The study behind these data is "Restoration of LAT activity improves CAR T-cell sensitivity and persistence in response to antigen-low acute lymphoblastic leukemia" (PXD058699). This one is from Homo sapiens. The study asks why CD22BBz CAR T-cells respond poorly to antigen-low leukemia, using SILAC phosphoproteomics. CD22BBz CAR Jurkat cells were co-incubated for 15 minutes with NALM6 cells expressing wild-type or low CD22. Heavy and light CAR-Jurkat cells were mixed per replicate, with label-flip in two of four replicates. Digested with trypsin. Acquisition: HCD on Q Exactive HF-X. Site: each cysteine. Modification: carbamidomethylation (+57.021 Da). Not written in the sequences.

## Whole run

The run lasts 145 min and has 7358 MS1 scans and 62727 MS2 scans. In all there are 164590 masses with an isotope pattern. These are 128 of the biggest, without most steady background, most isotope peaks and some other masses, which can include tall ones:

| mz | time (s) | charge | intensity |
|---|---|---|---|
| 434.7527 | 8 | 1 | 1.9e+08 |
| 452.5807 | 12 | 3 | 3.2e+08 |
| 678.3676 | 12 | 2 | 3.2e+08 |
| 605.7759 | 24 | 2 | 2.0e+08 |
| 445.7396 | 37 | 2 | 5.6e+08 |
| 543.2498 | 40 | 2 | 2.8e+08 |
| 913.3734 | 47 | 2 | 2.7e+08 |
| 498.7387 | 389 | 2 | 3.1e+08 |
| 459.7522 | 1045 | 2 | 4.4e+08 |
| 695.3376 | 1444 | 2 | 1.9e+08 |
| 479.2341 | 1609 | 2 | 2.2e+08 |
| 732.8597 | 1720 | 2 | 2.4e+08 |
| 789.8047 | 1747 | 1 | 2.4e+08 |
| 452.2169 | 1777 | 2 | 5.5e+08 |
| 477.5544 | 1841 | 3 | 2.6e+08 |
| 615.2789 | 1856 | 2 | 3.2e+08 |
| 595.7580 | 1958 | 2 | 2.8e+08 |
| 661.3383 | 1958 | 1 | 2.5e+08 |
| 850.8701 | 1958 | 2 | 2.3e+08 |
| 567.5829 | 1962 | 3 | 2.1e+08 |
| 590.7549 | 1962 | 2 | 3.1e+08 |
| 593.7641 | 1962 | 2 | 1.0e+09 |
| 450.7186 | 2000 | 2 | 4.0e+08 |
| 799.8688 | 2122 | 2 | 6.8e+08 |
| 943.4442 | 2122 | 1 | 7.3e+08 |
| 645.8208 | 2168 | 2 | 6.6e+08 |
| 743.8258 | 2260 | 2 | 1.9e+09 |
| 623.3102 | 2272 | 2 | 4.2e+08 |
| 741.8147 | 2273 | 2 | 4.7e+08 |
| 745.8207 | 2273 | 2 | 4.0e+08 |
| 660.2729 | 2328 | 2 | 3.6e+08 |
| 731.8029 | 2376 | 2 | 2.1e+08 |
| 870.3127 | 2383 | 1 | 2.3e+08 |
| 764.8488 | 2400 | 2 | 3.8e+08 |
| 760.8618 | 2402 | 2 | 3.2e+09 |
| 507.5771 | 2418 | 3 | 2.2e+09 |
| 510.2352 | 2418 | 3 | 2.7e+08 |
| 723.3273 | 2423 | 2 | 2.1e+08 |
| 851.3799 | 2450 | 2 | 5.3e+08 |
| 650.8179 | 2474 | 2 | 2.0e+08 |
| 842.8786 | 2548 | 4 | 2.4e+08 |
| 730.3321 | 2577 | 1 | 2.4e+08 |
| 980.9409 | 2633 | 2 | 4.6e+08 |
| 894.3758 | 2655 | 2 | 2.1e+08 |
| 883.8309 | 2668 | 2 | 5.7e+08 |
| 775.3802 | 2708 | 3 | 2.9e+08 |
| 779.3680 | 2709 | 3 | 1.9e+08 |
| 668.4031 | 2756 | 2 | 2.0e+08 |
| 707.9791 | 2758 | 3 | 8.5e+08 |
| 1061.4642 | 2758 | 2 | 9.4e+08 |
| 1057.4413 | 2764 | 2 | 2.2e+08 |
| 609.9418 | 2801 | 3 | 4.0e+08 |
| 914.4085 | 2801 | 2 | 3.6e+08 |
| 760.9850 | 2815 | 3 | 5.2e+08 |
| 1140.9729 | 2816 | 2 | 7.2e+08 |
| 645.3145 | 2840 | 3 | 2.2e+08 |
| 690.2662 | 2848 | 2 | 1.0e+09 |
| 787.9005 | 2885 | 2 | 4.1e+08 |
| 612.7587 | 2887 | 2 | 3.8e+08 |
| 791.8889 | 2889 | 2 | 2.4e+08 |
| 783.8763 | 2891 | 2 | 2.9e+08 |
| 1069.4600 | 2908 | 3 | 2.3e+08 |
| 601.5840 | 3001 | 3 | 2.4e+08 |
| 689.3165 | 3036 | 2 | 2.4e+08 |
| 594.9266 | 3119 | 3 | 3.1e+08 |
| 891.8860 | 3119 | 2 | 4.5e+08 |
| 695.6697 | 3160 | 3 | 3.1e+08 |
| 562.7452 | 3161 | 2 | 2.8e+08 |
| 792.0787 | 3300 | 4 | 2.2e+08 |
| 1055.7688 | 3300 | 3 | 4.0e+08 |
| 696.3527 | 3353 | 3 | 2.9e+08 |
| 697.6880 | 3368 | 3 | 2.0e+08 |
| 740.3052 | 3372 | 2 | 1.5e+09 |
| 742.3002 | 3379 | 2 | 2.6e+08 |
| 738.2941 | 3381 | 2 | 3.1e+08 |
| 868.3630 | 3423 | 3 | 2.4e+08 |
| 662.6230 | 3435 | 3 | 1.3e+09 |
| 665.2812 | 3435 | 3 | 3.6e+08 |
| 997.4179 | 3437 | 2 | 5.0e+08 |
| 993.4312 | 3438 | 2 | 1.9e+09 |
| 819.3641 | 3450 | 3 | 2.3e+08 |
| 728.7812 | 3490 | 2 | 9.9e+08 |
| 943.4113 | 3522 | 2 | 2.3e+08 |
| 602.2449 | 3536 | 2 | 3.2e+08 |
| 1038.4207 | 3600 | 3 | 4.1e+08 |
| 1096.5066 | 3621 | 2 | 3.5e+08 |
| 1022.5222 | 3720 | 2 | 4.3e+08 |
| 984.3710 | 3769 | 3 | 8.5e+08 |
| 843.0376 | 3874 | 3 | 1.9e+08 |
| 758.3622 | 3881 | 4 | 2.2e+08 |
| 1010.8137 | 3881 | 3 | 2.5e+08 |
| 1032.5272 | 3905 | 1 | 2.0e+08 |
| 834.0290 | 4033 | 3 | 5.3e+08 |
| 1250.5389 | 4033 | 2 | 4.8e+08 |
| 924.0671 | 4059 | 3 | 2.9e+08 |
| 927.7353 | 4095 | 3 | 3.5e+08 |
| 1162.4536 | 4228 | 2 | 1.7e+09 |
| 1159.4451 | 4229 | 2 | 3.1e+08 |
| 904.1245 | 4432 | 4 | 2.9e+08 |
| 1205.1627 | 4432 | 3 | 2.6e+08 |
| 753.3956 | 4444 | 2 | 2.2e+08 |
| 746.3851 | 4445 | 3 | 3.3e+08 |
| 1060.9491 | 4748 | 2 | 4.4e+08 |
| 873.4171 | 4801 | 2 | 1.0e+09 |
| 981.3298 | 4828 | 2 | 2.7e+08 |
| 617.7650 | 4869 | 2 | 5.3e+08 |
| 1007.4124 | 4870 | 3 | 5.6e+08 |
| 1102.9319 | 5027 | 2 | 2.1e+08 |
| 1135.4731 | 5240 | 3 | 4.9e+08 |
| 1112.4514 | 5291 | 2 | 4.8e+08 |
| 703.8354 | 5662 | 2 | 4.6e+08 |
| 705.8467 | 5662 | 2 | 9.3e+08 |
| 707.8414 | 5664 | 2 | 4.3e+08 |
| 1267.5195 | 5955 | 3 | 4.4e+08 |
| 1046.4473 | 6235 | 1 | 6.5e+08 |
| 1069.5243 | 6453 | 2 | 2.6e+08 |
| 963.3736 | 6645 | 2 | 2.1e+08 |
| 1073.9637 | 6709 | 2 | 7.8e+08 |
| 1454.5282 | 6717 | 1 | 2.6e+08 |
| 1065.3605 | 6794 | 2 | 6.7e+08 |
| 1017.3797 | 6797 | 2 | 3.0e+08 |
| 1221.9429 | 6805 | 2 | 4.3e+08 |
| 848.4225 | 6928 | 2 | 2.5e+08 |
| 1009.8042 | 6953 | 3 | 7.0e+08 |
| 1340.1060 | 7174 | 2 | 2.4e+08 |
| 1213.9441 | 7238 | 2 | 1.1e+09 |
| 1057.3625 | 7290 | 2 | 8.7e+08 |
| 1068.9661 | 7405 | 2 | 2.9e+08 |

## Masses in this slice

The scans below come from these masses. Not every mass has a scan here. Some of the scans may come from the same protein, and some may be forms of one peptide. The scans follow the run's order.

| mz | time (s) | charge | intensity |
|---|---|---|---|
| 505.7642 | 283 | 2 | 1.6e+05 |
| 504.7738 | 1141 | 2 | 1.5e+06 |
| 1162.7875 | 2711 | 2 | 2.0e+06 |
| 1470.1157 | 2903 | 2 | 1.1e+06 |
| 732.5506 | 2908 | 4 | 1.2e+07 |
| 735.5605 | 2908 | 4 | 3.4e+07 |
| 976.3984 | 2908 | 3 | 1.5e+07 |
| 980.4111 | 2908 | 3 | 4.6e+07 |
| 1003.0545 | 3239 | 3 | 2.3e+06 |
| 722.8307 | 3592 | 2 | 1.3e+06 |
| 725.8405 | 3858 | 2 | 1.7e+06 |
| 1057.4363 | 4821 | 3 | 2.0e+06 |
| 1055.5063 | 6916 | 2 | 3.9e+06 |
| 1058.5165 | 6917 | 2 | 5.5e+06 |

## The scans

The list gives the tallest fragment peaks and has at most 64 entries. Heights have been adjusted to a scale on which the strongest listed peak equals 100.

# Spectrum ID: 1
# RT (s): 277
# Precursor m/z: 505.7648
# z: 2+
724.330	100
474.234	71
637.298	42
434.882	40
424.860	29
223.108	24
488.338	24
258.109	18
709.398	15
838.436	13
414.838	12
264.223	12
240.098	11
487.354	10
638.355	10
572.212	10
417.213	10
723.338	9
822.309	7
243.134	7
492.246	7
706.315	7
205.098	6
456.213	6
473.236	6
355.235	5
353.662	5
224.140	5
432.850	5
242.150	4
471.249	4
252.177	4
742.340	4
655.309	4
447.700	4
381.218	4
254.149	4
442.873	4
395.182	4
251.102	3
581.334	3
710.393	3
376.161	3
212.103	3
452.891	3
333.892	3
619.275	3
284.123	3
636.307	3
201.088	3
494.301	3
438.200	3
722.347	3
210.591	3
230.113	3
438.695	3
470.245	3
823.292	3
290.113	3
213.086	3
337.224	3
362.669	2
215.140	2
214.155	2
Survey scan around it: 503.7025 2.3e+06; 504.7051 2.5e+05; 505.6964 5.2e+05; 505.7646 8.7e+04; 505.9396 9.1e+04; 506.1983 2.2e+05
Proposed sequence: ATEAGSLEAR[Label:13C(6)]
Probability: 90%
Fragment annotation: 252.177 (y2), 284.123 (b3-H2O), 381.218 (y3), 470.245 (y9 2+), 494.301 (y4), 581.334 (y5), 638.355 (y6), 709.398 (y7), 838.436 (y8)

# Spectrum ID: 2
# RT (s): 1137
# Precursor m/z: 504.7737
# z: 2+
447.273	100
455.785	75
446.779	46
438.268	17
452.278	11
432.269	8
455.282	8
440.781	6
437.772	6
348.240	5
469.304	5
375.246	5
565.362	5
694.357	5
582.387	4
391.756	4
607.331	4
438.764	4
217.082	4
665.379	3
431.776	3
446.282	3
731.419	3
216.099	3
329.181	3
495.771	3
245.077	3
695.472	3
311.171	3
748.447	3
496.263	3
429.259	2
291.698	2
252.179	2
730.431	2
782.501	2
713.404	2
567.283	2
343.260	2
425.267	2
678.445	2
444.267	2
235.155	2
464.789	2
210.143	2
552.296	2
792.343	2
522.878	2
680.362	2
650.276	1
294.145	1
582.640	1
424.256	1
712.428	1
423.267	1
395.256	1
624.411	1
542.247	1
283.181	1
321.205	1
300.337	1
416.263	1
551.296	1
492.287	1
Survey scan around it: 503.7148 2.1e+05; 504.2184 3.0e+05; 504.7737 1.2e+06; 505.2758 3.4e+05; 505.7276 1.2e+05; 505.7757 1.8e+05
Proposed sequence: QSLLGS[Phospho]R[Label:13C(6)]R[Label:13C(6)]
Probability: 95%
Fragment annotation: 216.099 (b2), 235.155 (y4-H3PO4 2+), 291.698 (y5-H3PO4 2+), 311.171 (b3-H2O), 329.181 (b3), 343.260 (y2), 348.240 (y6-H3PO4 2+), 391.756 (y7-H3PO4 2+), 424.256 (b4-H2O), 455.785 (p-H3PO4 2+), 469.304 (y4-H3PO4), 495.771 (p-H2O 2+), 496.263 (p-NH3 2+), 567.283 (y4), 582.387 (y5-H3PO4), 680.362 (y5), 695.472 (y6-H3PO4), 730.431 (b7-H3PO4), 782.501 (y7-H3PO4)

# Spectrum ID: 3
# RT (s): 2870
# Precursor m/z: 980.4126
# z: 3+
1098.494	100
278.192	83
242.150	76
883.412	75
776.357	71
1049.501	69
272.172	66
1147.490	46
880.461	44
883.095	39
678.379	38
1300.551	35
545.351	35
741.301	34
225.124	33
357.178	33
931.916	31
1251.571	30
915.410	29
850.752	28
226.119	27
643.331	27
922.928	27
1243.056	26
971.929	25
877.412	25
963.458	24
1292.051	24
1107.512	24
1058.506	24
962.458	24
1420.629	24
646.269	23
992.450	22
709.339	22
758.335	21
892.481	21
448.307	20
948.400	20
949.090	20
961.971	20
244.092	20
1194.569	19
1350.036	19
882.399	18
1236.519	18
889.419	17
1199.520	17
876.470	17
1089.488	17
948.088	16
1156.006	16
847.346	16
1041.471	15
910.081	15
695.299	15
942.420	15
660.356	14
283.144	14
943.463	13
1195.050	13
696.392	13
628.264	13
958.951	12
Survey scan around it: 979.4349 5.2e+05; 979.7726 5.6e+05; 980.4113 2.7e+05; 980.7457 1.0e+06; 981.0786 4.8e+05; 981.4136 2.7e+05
Proposed sequence: LQDSSDPDTGSEEEGSSR[Label:13C(6)]LS[Phospho]PPHS[Phospho]PR[Label:13C(6)]
Probability: 65%
Could also be: LQDSSDPDTGSEEEGSS[Phospho]R[Label:13C(6)]LSPPHS[Phospho]PR[Label:13C(6)] (confidence 5%); LQDSSDPDTGSEEEGS[Phospho]SR[Label:13C(6)]LSPPHS[Phospho]PR[Label:13C(6)] (confidence 5%); none of these (confidence 25%)
Fragment annotation, assuming the first: 225.124 (b2-NH3), 242.150 (b2), 278.192 (y2), 357.178 (b3), 628.264 (b6-H2O), 646.269 (b6), 678.379 (y6-H3PO4), 776.357 (y6), 992.450 (y18-H3PO4 2+), 1098.494 (y20-H3PO4 2+), 1147.490 (y20 2+), 1156.006 (y21-H3PO4 2+), 1199.520 (y22-H3PO4 2+), 1243.056 (y23-H3PO4 2+), 1300.551 (y24-H3PO4 2+)

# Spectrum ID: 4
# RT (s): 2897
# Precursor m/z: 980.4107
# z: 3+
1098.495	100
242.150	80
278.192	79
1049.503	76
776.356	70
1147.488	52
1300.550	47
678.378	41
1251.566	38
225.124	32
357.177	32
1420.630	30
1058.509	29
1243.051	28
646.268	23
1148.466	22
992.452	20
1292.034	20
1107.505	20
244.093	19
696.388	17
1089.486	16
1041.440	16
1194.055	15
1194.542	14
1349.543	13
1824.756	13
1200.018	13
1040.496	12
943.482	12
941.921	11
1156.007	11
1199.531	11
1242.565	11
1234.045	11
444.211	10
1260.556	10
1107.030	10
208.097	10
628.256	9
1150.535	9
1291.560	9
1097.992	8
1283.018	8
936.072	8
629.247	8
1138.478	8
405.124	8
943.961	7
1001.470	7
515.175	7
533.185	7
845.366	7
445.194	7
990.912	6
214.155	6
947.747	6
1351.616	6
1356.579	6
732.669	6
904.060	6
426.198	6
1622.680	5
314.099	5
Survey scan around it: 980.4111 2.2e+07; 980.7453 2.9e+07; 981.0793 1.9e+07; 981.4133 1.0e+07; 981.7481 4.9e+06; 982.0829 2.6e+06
Proposed sequence: LQDSSDPDTGSEEEGSSR[Label:13C(6)]LS[Phospho]PPHS[Phospho]PR[Label:13C(6)]
Probability: 80%
Could also be: none of these (confidence 20%)
Fragment annotation: 214.155 (a2), 225.124 (b2-NH3), 242.150 (b2), 244.093 (internal QD), 278.192 (y2), 357.177 (b3), 405.124 (internal DSSD), 426.198 (b4-H2O), 444.211 (b4), 445.194 (y3), 628.256 (b6-H2O), 629.247 (b6-NH3), 646.268 (b6), 678.378 (y6-H3PO4), 776.356 (y6), 941.921 (y17-H3PO4 2+), 947.747 (p-H3PO4 3+), 990.912 (y17 2+), 992.452 (y18-H3PO4 2+), 1041.440 (y18 2+), 1098.495 (y20-H3PO4 2+), 1138.478 (y20-H2O 2+), 1147.488 (y20 2+), 1156.007 (y21-H3PO4 2+), 1199.531 (y22-H3PO4 2+), 1283.018 (y23-H2O 2+), 1292.034 (y23 2+), 1300.550 (y24-H3PO4 2+), 1349.543 (y24 2+)

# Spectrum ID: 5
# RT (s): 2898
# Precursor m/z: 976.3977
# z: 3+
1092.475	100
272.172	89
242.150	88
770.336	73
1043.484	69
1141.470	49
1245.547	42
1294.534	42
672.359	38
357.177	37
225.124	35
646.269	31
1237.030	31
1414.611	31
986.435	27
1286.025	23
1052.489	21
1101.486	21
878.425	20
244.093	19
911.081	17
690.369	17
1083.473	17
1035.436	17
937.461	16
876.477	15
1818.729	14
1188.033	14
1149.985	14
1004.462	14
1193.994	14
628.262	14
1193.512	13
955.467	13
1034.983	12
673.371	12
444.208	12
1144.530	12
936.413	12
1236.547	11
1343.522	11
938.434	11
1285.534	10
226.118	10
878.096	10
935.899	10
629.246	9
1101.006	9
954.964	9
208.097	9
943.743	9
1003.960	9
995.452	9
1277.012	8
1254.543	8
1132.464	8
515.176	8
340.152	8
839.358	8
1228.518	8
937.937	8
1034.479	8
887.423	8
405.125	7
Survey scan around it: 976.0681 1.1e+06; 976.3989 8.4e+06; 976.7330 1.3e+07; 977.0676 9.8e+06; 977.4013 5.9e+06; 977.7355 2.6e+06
Proposed sequence: LQDSSDPDTGSEEEGSSRLS[Phospho]PPHS[Phospho]PR
Probability: 85%
Could also be: none of these (confidence 15%)
Fragment annotation: 225.124 (b2-NH3), 242.150 (b2), 244.093 (internal QD), 272.172 (y2), 340.152 (b3-NH3), 357.177 (b3), 405.125 (internal DSSD), 444.208 (b4), 628.262 (b6-H2O), 629.246 (b6-NH3), 646.269 (b6), 672.359 (y6-H3PO4), 770.336 (y6), 839.358 (y7-H3PO4), 943.743 (p-H3PO4 3+), 986.435 (y18-H3PO4 2+), 1092.475 (y20-H3PO4 2+), 1132.464 (y20-H2O 2+), 1141.470 (y20 2+), 1149.985 (y21-H3PO4 2+), 1193.512 (y22-H3PO4 2+), 1237.030 (y23-H3PO4 2+), 1277.012 (y23-H2O 2+), 1294.534 (y24-H3PO4 2+), 1343.522 (y24 2+)

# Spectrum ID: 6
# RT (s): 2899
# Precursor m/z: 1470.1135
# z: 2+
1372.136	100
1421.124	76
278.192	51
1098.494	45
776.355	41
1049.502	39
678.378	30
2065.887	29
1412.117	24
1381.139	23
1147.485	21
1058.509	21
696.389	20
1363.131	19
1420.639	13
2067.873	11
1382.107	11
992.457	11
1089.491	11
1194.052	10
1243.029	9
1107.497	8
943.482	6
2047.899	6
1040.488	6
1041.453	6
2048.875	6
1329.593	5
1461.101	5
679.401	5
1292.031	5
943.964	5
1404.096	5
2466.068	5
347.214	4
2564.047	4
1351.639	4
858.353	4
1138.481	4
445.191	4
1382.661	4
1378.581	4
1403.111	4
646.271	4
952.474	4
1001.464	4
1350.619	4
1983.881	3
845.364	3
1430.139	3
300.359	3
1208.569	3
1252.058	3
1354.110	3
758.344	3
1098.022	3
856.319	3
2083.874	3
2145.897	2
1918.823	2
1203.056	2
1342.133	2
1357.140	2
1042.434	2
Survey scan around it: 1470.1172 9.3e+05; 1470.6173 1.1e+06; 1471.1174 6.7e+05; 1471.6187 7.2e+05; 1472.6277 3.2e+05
Proposed sequence: LQDSSDPDTGSEEEGSSR[Label:13C(6)]LS[Phospho]PPHS[Phospho]PR[Label:13C(6)]
Probability: 80%
Could also be: none of these (confidence 20%)
Fragment annotation: 278.192 (y2), 347.214 (y3-H3PO4), 445.191 (y3), 646.271 (b6), 678.378 (y6-H3PO4), 758.344 (y6-H2O), 776.355 (y6), 858.353 (b8), 992.457 (y18-H3PO4 2+), 1041.453 (y18 2+), 1098.494 (y20-H3PO4 2+), 1138.481 (y20-H2O 2+), 1147.485 (y20 2+), 1243.029 (y23-H3PO4 2+), 1292.031 (y23 2+), 1421.124 (p-H3PO4 2+), 1461.101 (p-H2O 2+), 1983.881 (y18-H3PO4), 2065.887 (b20-H3PO4), 2564.047 (b24-H3PO4)

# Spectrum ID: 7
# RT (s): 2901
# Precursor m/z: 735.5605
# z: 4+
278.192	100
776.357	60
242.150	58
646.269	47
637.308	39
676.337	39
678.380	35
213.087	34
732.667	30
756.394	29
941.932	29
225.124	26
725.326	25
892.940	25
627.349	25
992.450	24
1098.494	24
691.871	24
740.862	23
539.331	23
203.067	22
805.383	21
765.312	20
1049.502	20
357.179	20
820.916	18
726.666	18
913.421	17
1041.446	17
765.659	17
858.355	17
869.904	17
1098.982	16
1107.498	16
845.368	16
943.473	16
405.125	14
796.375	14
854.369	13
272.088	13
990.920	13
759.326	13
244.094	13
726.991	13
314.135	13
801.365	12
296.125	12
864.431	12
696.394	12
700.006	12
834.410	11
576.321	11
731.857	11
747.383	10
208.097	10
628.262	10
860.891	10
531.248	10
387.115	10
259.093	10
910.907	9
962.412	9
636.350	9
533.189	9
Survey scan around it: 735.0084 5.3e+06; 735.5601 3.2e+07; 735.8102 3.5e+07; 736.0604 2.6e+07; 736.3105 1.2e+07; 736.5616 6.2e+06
Against scan 5, this peptide measures about 12.04 Da heavier. The peaks in common include scan 5's b2, b3 and b6.
Proposed sequence: LQDSSDPDTGSEEEGSSR[Label:13C(6)]LS[Phospho]PPHS[Phospho]PR[Label:13C(6)]
Probability: 85%
Could also be: LQDSSDPDTGSEEEGSS[Phospho]R[Label:13C(6)]LSPPHS[Phospho]PR[Label:13C(6)] (confidence 5%); LQDSSDPDTGSEEEGS[Phospho]SR[Label:13C(6)]LSPPHS[Phospho]PR[Label:13C(6)] (confidence 5%)
Fragment annotation, assuming the first: 203.067 (internal DS), 213.087 (internal DP), 225.124 (b2-NH3), 242.150 (b2), 244.094 (internal QD), 259.093 (internal EE), 278.192 (y2), 296.125 (internal PDT-H2O), 314.135 (internal PDT), 357.179 (b3), 405.125 (internal DSSD), 531.248 (b5), 628.262 (b6-H2O), 646.269 (b6), 676.337 (y12-H3PO4 2+), 678.380 (y6-H3PO4), 725.326 (y12 2+), 740.862 (y13-H3PO4 2+), 759.326 (y6-NH3), 776.357 (y6), 805.383 (y14-H3PO4 2+), 845.368 (y7-H3PO4), 854.369 (y14 2+), 858.355 (b8), 869.904 (y15-H3PO4 2+), 913.421 (y16-H3PO4 2+), 941.932 (y17-H3PO4 2+), 962.412 (y16 2+), 990.920 (y17 2+), 992.450 (y18-H3PO4 2+), 1041.446 (y18 2+), 1098.494 (y20-H3PO4 2+)

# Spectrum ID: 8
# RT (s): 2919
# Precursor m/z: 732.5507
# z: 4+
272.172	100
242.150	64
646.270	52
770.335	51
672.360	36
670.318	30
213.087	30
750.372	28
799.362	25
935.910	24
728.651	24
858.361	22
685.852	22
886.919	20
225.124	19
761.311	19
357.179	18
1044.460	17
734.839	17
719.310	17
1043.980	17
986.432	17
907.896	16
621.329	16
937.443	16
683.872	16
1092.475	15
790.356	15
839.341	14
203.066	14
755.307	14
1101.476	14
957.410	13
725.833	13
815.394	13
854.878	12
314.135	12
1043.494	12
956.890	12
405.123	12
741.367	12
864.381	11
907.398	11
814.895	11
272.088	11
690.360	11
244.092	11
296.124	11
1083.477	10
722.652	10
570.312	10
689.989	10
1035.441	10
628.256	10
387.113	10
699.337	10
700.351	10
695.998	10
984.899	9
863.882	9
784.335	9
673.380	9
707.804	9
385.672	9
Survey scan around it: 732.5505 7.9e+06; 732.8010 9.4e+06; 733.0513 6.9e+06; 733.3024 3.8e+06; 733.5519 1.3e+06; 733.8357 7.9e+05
The same neutral mass as scan 5, in a different charge state and at about the same time. Recurring here: that scan's b2, b3, b6, y2 and y6.
Proposed sequence: LQDSSDPDTGSEEEGSSRLS[Phospho]PPHS[Phospho]PR
Probability: 70%
Could also be: LQDSSDPDTGSEEEGSS[Phospho]RLSPPHS[Phospho]PR (confidence 15%); LQDSSDPDTGSEEEGS[Phospho]SRLSPPHS[Phospho]PR (confidence 10%)
Fragment annotation, assuming the first: 203.066 (internal DS), 213.087 (internal DP), 225.124 (b2-NH3), 242.150 (b2), 244.092 (internal QD), 272.172 (y2), 296.124 (internal PDT-H2O), 314.135 (internal PDT), 357.179 (b3), 385.672 (y6 2+), 405.123 (internal DSSD), 628.256 (b6-H2O), 646.270 (b6), 670.318 (y12-H3PO4 2+), 672.360 (y6-H3PO4), 719.310 (y12 2+), 734.839 (y13-H3PO4 2+), 761.311 (y20 3+), 770.335 (y6), 799.362 (y14-H3PO4 2+), 863.882 (y15-H3PO4 2+), 864.381 (y15-H3PO4 2+ 13C), 907.398 (y16-H3PO4 2+), 907.896 (y16-H3PO4 2+ 13C), 935.910 (y17-H3PO4 2+), 984.899 (y17 2+), 986.432 (y18-H3PO4 2+), 1092.475 (y20-H3PO4 2+)

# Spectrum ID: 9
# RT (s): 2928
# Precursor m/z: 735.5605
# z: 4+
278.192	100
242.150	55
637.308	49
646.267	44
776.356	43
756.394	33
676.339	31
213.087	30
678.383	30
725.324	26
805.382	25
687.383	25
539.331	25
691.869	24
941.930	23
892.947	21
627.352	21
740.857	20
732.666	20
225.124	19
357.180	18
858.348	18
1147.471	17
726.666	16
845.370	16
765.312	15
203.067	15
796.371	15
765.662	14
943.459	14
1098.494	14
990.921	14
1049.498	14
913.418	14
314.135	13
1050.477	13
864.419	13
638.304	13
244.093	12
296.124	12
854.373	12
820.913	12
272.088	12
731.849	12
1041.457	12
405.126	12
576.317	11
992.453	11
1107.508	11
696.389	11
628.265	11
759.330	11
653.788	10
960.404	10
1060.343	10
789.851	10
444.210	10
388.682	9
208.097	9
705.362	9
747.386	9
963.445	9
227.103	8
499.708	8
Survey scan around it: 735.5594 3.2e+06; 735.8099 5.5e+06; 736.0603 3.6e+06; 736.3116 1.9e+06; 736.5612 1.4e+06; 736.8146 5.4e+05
The same precursor as scan 7 and at about the same time. The peaks in common include that scan's b6, b8, y2, y6, y12 2+, y14 2+, y17 2+ and y18 2+.
Proposed sequence: LQDSSDPDTGSEEEGSSR[Label:13C(6)]LS[Phospho]PPHS[Phospho]PR[Label:13C(6)]
Probability: 80%
Could also be: LQDSSDPDTGSEEEGSS[Phospho]R[Label:13C(6)]LSPPHS[Phospho]PR[Label:13C(6)] (confidence 10%); LQDSSDPDTGSEEEGS[Phospho]SR[Label:13C(6)]LSPPHS[Phospho]PR[Label:13C(6)] (confidence 5%)
Fragment annotation, assuming the first: 203.067 (internal DS), 213.087 (internal DP), 225.124 (b2-NH3), 227.103 (y5 3+), 242.150 (b2), 244.093 (internal QD), 278.192 (y2), 296.124 (internal PDT-H2O), 314.135 (internal PDT), 357.180 (b3), 388.682 (y6 2+), 405.126 (internal DSSD), 444.210 (b4), 628.265 (b6-H2O), 646.267 (b6), 676.339 (y12-H3PO4 2+), 678.383 (y6-H3PO4), 725.324 (y12 2+), 740.857 (y13-H3PO4 2+), 759.330 (y6-NH3), 765.312 (y20 3+), 776.356 (y6), 789.851 (y13 2+), 805.382 (y14-H3PO4 2+), 845.370 (y7-H3PO4), 854.373 (y14 2+), 858.348 (b8), 913.418 (y16-H3PO4 2+), 941.930 (y17-H3PO4 2+), 990.921 (y17 2+), 992.453 (y18-H3PO4 2+), 1041.457 (y18 2+), 1098.494 (y20-H3PO4 2+), 1147.471 (y20 2+)

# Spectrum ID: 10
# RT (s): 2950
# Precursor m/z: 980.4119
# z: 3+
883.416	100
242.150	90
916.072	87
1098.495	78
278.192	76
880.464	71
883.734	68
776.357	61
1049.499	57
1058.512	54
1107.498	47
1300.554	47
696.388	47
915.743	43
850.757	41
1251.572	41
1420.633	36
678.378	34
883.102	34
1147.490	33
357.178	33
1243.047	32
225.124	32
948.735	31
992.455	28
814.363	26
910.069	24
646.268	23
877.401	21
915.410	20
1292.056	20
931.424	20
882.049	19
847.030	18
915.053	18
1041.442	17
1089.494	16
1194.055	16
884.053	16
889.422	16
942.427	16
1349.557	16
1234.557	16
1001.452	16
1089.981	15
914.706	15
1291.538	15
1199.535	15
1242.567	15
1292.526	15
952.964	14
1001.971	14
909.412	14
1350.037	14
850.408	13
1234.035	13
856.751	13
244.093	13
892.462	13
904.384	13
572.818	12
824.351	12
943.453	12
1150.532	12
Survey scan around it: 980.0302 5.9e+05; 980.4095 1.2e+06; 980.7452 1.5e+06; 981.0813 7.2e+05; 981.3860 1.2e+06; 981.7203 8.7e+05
The same neutral mass as scan 7, in a different charge state. Shared peaks include that scan's b2, b3, b6, y2, y6 and y18 2+.
Proposed sequence: LQDSSDPDTGSEEEGSSR[Label:13C(6)]LS[Phospho]PPHS[Phospho]PR[Label:13C(6)]
Probability: 60%
Could also be: LQDSSDPDTGSEEEGSS[Phospho]R[Label:13C(6)]LSPPHS[Phospho]PR[Label:13C(6)] (confidence 10%); LQDSSDPDTGSEEEGS[Phospho]SR[Label:13C(6)]LSPPHS[Phospho]PR[Label:13C(6)] (confidence 5%); LQDSSDPDTGS[Phospho]EEEGSSR[Label:13C(6)]LSPPHS[Phospho]PR[Label:13C(6)] (confidence 5%); none of these (confidence 20%)
Fragment annotation, assuming the first: 225.124 (b2-NH3), 242.150 (b2), 278.192 (y2), 357.178 (b3), 646.268 (b6), 678.378 (y6-H3PO4), 776.357 (y6), 992.455 (y18-H3PO4 2+), 1041.442 (y18 2+), 1098.495 (y20-H3PO4 2+), 1147.490 (y20 2+), 1243.047 (y23-H3PO4 2+), 1300.554 (y24-H3PO4 2+)

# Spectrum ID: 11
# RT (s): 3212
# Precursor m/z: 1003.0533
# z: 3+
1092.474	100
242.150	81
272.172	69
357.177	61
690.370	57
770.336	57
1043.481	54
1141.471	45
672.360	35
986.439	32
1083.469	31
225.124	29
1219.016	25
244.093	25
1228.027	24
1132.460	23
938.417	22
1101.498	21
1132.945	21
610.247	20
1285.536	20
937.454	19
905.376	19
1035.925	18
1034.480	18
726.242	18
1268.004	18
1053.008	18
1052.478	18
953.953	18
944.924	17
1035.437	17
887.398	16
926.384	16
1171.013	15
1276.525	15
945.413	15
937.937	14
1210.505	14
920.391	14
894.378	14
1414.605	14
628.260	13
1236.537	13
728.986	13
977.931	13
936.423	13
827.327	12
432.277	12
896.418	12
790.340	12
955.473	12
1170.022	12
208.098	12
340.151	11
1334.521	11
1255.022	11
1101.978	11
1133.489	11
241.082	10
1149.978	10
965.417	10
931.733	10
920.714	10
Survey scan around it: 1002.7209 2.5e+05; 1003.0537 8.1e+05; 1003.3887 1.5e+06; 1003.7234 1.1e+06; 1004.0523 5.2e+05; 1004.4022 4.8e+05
Proposed sequence: LQDSS[Phospho]DPDTGSEEEGSSRLS[Phospho]PPHS[Phospho]PR
Probability: 25%
Could also be: LQDS[Phospho]SDPDTGSEEEGSSRLS[Phospho]PPHS[Phospho]PR (confidence 20%); LQDSS[Phospho]DPDT[Phospho]GSEEEGSSRLSPPHS[Phospho]PR (confidence 15%); LQDS[Phospho]SDPDT[Phospho]GSEEEGSSRLSPPHS[Phospho]PR (confidence 10%); none of these (confidence 30%)
Fragment annotation, assuming the first: 225.124 (b2-NH3), 242.150 (b2), 244.093 (internal QD), 272.172 (y2), 340.151 (b3-NH3), 357.177 (b3), 628.260 (b6-H3PO4), 672.360 (y6-H3PO4), 726.242 (b6), 770.336 (y6), 986.439 (y18-H3PO4 2+), 1035.437 (y18 2+), 1035.925 (b19 2+), 1092.474 (y20-H3PO4 2+), 1132.460 (y20-H2O 2+), 1132.945 (y20-NH3 2+), 1141.471 (y20 2+), 1149.978 (y21-H3PO4 2+), 1276.525 (y10-NH3), 1334.521 (y24-H3PO4 2+)

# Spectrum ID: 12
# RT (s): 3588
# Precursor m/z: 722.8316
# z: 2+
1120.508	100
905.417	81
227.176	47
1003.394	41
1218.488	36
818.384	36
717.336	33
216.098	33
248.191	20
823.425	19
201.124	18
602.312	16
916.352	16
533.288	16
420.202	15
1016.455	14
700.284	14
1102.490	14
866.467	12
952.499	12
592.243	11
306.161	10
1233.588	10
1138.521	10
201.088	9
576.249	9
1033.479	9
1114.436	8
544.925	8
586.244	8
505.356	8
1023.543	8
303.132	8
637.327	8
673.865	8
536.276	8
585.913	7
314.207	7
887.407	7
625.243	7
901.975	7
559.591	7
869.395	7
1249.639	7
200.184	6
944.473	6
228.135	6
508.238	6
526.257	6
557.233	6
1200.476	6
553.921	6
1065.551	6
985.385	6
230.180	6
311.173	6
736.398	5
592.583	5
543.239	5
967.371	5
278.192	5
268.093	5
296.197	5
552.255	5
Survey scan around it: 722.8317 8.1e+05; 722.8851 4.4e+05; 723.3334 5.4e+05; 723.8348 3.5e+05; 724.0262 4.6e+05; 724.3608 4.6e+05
Proposed sequence: ILSQSTDS[Phospho]LNMR
Probability: 99%
Fragment annotation: 201.124 (internal LS), 216.098 (internal SQ), 227.176 (b2), 228.135 (internal LN), 296.197 (b3-H2O), 303.132 (internal SQS), 306.161 (y2), 314.207 (b3), 420.202 (y3), 533.288 (y4), 557.233 (y9-H2O 2+), 602.312 (y5-H3PO4), 700.284 (y5), 717.336 (y6-H3PO4), 818.384 (y7-H3PO4), 905.417 (y8-H3PO4), 916.352 (y7), 985.385 (y8-H2O), 1003.394 (y8), 1033.479 (y9-H3PO4), 1114.436 (y9-NH3), 1120.508 (y10-H3PO4), 1200.476 (y10-H2O), 1218.488 (y10), 1233.588 (y11-H3PO4)

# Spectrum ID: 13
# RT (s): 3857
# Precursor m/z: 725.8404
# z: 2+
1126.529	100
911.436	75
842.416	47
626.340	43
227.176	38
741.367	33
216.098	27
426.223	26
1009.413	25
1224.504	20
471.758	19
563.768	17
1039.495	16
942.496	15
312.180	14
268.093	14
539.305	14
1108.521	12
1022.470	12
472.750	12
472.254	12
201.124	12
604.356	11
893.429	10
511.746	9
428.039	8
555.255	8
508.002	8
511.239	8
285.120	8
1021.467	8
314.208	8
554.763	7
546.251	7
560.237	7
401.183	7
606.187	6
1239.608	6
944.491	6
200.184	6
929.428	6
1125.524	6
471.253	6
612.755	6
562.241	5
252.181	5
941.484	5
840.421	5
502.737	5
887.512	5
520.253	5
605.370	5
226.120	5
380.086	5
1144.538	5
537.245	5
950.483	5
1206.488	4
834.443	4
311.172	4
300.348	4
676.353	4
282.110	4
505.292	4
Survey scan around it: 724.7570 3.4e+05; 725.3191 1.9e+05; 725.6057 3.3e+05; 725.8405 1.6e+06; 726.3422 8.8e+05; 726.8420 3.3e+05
Against scan 12, this peptide measures about 6.02 Da heavier. The peaks in common include scan 12's b2 and b3. Shifted by that mass: that scan's y2 to 312.180, y3 to 426.223, y4 to 539.305, y8 to 1009.413, y10 to 1224.504.
Proposed sequence: ILSQS[Phospho]TDSLNMR[Label:13C(6)]
Probability: 98%
Fragment annotation: 201.124 (internal LS), 216.098 (internal SQ), 227.176 (b2), 312.180 (y2), 314.208 (b3), 426.223 (y3), 520.253 (y9-H3PO4 2+), 539.305 (y4), 560.237 (y9-H2O 2+), 563.768 (y10-H3PO4 2+), 612.755 (y10 2+), 626.340 (y5), 741.367 (y6), 842.416 (y7), 911.436 (y8-H3PO4), 1009.413 (y8), 1039.495 (y9-H3PO4), 1126.529 (y10-H3PO4), 1206.488 (y10-H2O), 1224.504 (y10), 1239.608 (y11-H3PO4)

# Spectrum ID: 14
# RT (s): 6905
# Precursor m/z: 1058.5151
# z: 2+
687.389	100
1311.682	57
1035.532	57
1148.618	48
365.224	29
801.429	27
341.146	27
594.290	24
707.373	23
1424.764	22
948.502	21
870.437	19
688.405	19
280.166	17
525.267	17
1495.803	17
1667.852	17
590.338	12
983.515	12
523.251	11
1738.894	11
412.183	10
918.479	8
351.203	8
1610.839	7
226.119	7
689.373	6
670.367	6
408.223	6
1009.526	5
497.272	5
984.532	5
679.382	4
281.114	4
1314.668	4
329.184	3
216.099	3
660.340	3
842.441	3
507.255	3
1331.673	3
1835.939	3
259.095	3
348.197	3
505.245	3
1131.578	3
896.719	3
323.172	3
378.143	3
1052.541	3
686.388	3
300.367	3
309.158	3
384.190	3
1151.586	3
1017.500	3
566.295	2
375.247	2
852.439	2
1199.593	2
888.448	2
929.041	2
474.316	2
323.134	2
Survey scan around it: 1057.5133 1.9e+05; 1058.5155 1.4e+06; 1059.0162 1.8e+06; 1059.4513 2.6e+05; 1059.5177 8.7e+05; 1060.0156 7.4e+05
Proposed sequence: S[Phospho]LPAGDALYLSFNPPQPSR[Label:13C(6)]
Probability: 99%
Fragment annotation: 226.119 (internal PQ), 280.166 (b3-H3PO4), 309.158 (internal NPP), 323.172 (internal PPQ), 341.146 (internal PAGD), 348.197 (y3-NH3), 351.203 (b4-H3PO4), 365.224 (y3), 378.143 (b3), 408.223 (b5-H3PO4), 412.183 (internal PAGDA), 507.255 (internal PPQPS), 523.251 (b6-H3PO4), 525.267 (internal PAGDAL), 566.295 (y10-NH3 2+), 590.338 (y5), 594.290 (b7-H3PO4), 670.367 (y6-NH3), 687.389 (y6), 707.373 (b8-H3PO4), 801.429 (y7), 870.437 (b9-H3PO4), 918.479 (y17 2+), 948.502 (y8), 983.515 (b10-H3PO4), 1009.526 (p-H3PO4 2+), 1035.532 (y9), 1148.618 (y10), 1311.682 (y11), 1331.673 (b13-H3PO4), 1424.764 (y12), 1495.803 (y13), 1610.839 (y14), 1667.852 (y15), 1738.894 (y16), 1835.939 (y17)

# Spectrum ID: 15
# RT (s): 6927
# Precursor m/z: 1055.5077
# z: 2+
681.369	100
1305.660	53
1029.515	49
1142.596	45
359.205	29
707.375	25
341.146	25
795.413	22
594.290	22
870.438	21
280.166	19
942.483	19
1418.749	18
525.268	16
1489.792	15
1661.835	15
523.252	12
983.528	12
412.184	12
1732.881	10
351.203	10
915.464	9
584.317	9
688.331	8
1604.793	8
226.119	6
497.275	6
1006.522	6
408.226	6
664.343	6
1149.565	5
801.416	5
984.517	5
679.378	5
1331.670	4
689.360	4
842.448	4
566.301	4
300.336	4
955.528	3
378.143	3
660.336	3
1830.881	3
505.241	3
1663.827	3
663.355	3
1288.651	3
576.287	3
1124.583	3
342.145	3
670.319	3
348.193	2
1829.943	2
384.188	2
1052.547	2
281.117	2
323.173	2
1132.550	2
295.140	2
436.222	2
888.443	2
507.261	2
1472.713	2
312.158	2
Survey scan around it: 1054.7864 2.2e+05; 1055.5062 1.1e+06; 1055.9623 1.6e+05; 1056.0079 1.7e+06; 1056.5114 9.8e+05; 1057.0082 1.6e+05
Relative to scan 14, the neutral mass is about 6.01 Da lighter. Recurring here: scan 14's b3. Moved by the same mass: scan 14's y3 to 359.205, y5 to 584.317, y6 to 681.369, y7 to 795.413, y8 to 942.483.
Proposed sequence: S[Phospho]LPAGDALYLSFNPPQPSR
Probability: 99%
Fragment annotation: 226.119 (internal PQ), 280.166 (b3-H3PO4), 323.173 (internal PPQ), 341.146 (internal PAGD), 348.193 (internal ALY), 351.203 (b4-H3PO4), 359.205 (y3), 378.143 (b3), 408.226 (b5-H3PO4), 412.184 (internal PAGDA), 507.261 (internal PPQPS), 523.252 (b6-H3PO4), 525.268 (internal PAGDAL), 566.301 (y5-H2O), 584.317 (y5), 594.290 (b7-H3PO4), 663.355 (y6-H2O), 664.343 (y6-NH3), 681.369 (y6), 707.375 (b8-H3PO4), 795.413 (y7), 870.438 (b9-H3PO4), 915.464 (y17 2+), 942.483 (y8), 983.528 (b10-H3PO4), 1006.522 (p-H3PO4 2+), 1029.515 (y9), 1124.583 (y10-H2O), 1142.596 (y10), 1305.660 (y11), 1331.670 (b13-H3PO4), 1418.749 (y12), 1489.792 (y13), 1661.835 (y15), 1732.881 (y16)

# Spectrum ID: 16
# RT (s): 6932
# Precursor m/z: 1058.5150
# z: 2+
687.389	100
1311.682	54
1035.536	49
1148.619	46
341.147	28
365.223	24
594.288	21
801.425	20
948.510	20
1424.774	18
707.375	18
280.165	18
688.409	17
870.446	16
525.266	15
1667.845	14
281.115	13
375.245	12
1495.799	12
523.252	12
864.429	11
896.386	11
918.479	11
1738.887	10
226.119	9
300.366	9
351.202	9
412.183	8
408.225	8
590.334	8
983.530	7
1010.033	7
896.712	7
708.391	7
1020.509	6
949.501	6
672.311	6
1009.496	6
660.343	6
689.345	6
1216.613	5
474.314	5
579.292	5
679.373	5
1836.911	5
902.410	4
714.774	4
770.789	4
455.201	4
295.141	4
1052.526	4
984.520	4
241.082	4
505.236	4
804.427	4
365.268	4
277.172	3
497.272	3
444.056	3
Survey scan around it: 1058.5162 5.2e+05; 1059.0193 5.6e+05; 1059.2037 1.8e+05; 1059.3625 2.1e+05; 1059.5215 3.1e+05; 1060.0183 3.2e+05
Same precursor as scan 14 and at about the same time. Shared peaks include scan 14's y9, y10, y11, y12, y13, y15, y16 and y17 2+.
Proposed sequence: S[Phospho]LPAGDALYLSFNPPQPSR[Label:13C(6)]
Probability: 99%
Fragment annotation: 226.119 (internal PQ), 280.165 (b3-H3PO4), 341.147 (internal PAGD), 351.202 (b4-H3PO4), 365.223 (y3), 408.225 (b5-H3PO4), 412.183 (internal PAGDA), 523.252 (b6-H3PO4), 525.266 (internal PAGDAL), 590.334 (y5), 594.288 (b7-H3PO4), 687.389 (y6), 707.375 (b8-H3PO4), 801.425 (y7), 870.446 (b9-H3PO4), 918.479 (y17 2+), 948.510 (y8), 983.530 (b10-H3PO4), 1035.536 (y9), 1148.619 (y10), 1311.682 (y11), 1424.774 (y12), 1495.799 (y13), 1667.845 (y15), 1738.887 (y16)

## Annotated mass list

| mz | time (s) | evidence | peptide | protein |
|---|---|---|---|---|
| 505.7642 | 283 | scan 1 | ATEAGSLEAR[Label:13C(6)] | ARHGEF2 |
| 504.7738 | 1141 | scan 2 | QSLLGS[Phospho]R[Label:13C(6)]R[Label:13C(6)] | ARHGEF2 |
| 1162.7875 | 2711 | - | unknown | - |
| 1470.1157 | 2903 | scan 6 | LQDSSDPDTGSEEEGSSR[Label:13C(6)]LS[Phospho]PPHS[Phospho]PR[Label:13C(6)] (uncertain) | ARHGEF2, if the peptide is right |
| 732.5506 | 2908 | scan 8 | LQDSSDPDTGSEEEGSSRLS[Phospho]PPHS[Phospho]PR (site uncertain) | ARHGEF2 |
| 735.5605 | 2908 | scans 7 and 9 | LQDSSDPDTGSEEEGSSR[Label:13C(6)]LS[Phospho]PPHS[Phospho]PR[Label:13C(6)] (site uncertain) | ARHGEF2 |
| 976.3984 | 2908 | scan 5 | LQDSSDPDTGSEEEGSSRLS[Phospho]PPHS[Phospho]PR | ARHGEF2 |
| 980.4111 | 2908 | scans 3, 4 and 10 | LQDSSDPDTGSEEEGSSR[Label:13C(6)]LS[Phospho]PPHS[Phospho]PR[Label:13C(6)] (uncertain) | ARHGEF2, if the peptide is right |
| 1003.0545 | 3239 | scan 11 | LQDSS[Phospho]DPDTGSEEEGSSRLS[Phospho]PPHS[Phospho]PR (only a guess) | ARHGEF2, if the peptide is right |
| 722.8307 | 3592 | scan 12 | ILSQSTDS[Phospho]LNMR | ARHGEF2 |
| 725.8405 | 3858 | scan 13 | ILSQS[Phospho]TDSLNMR[Label:13C(6)] | ARHGEF2 |
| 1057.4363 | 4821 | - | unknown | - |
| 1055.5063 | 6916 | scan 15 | S[Phospho]LPAGDALYLSFNPPQPSR | ARHGEF2 |
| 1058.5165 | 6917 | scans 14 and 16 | S[Phospho]LPAGDALYLSFNPPQPSR[Label:13C(6)] | ARHGEF2 |

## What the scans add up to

- Scans 1, 2, 5, 7, 8, 9, 10, 12, 13, 14, 15 and 16: 5 peptides of Rho guanine nucleotide exchange factor 2 (ARHGEF2, Q92974). These scans cover residues 132-139, 170-181, 829-838, 886-904 and 937-962 of its 986 residues. Scans 3, 4, 6 and 11 may belong here too.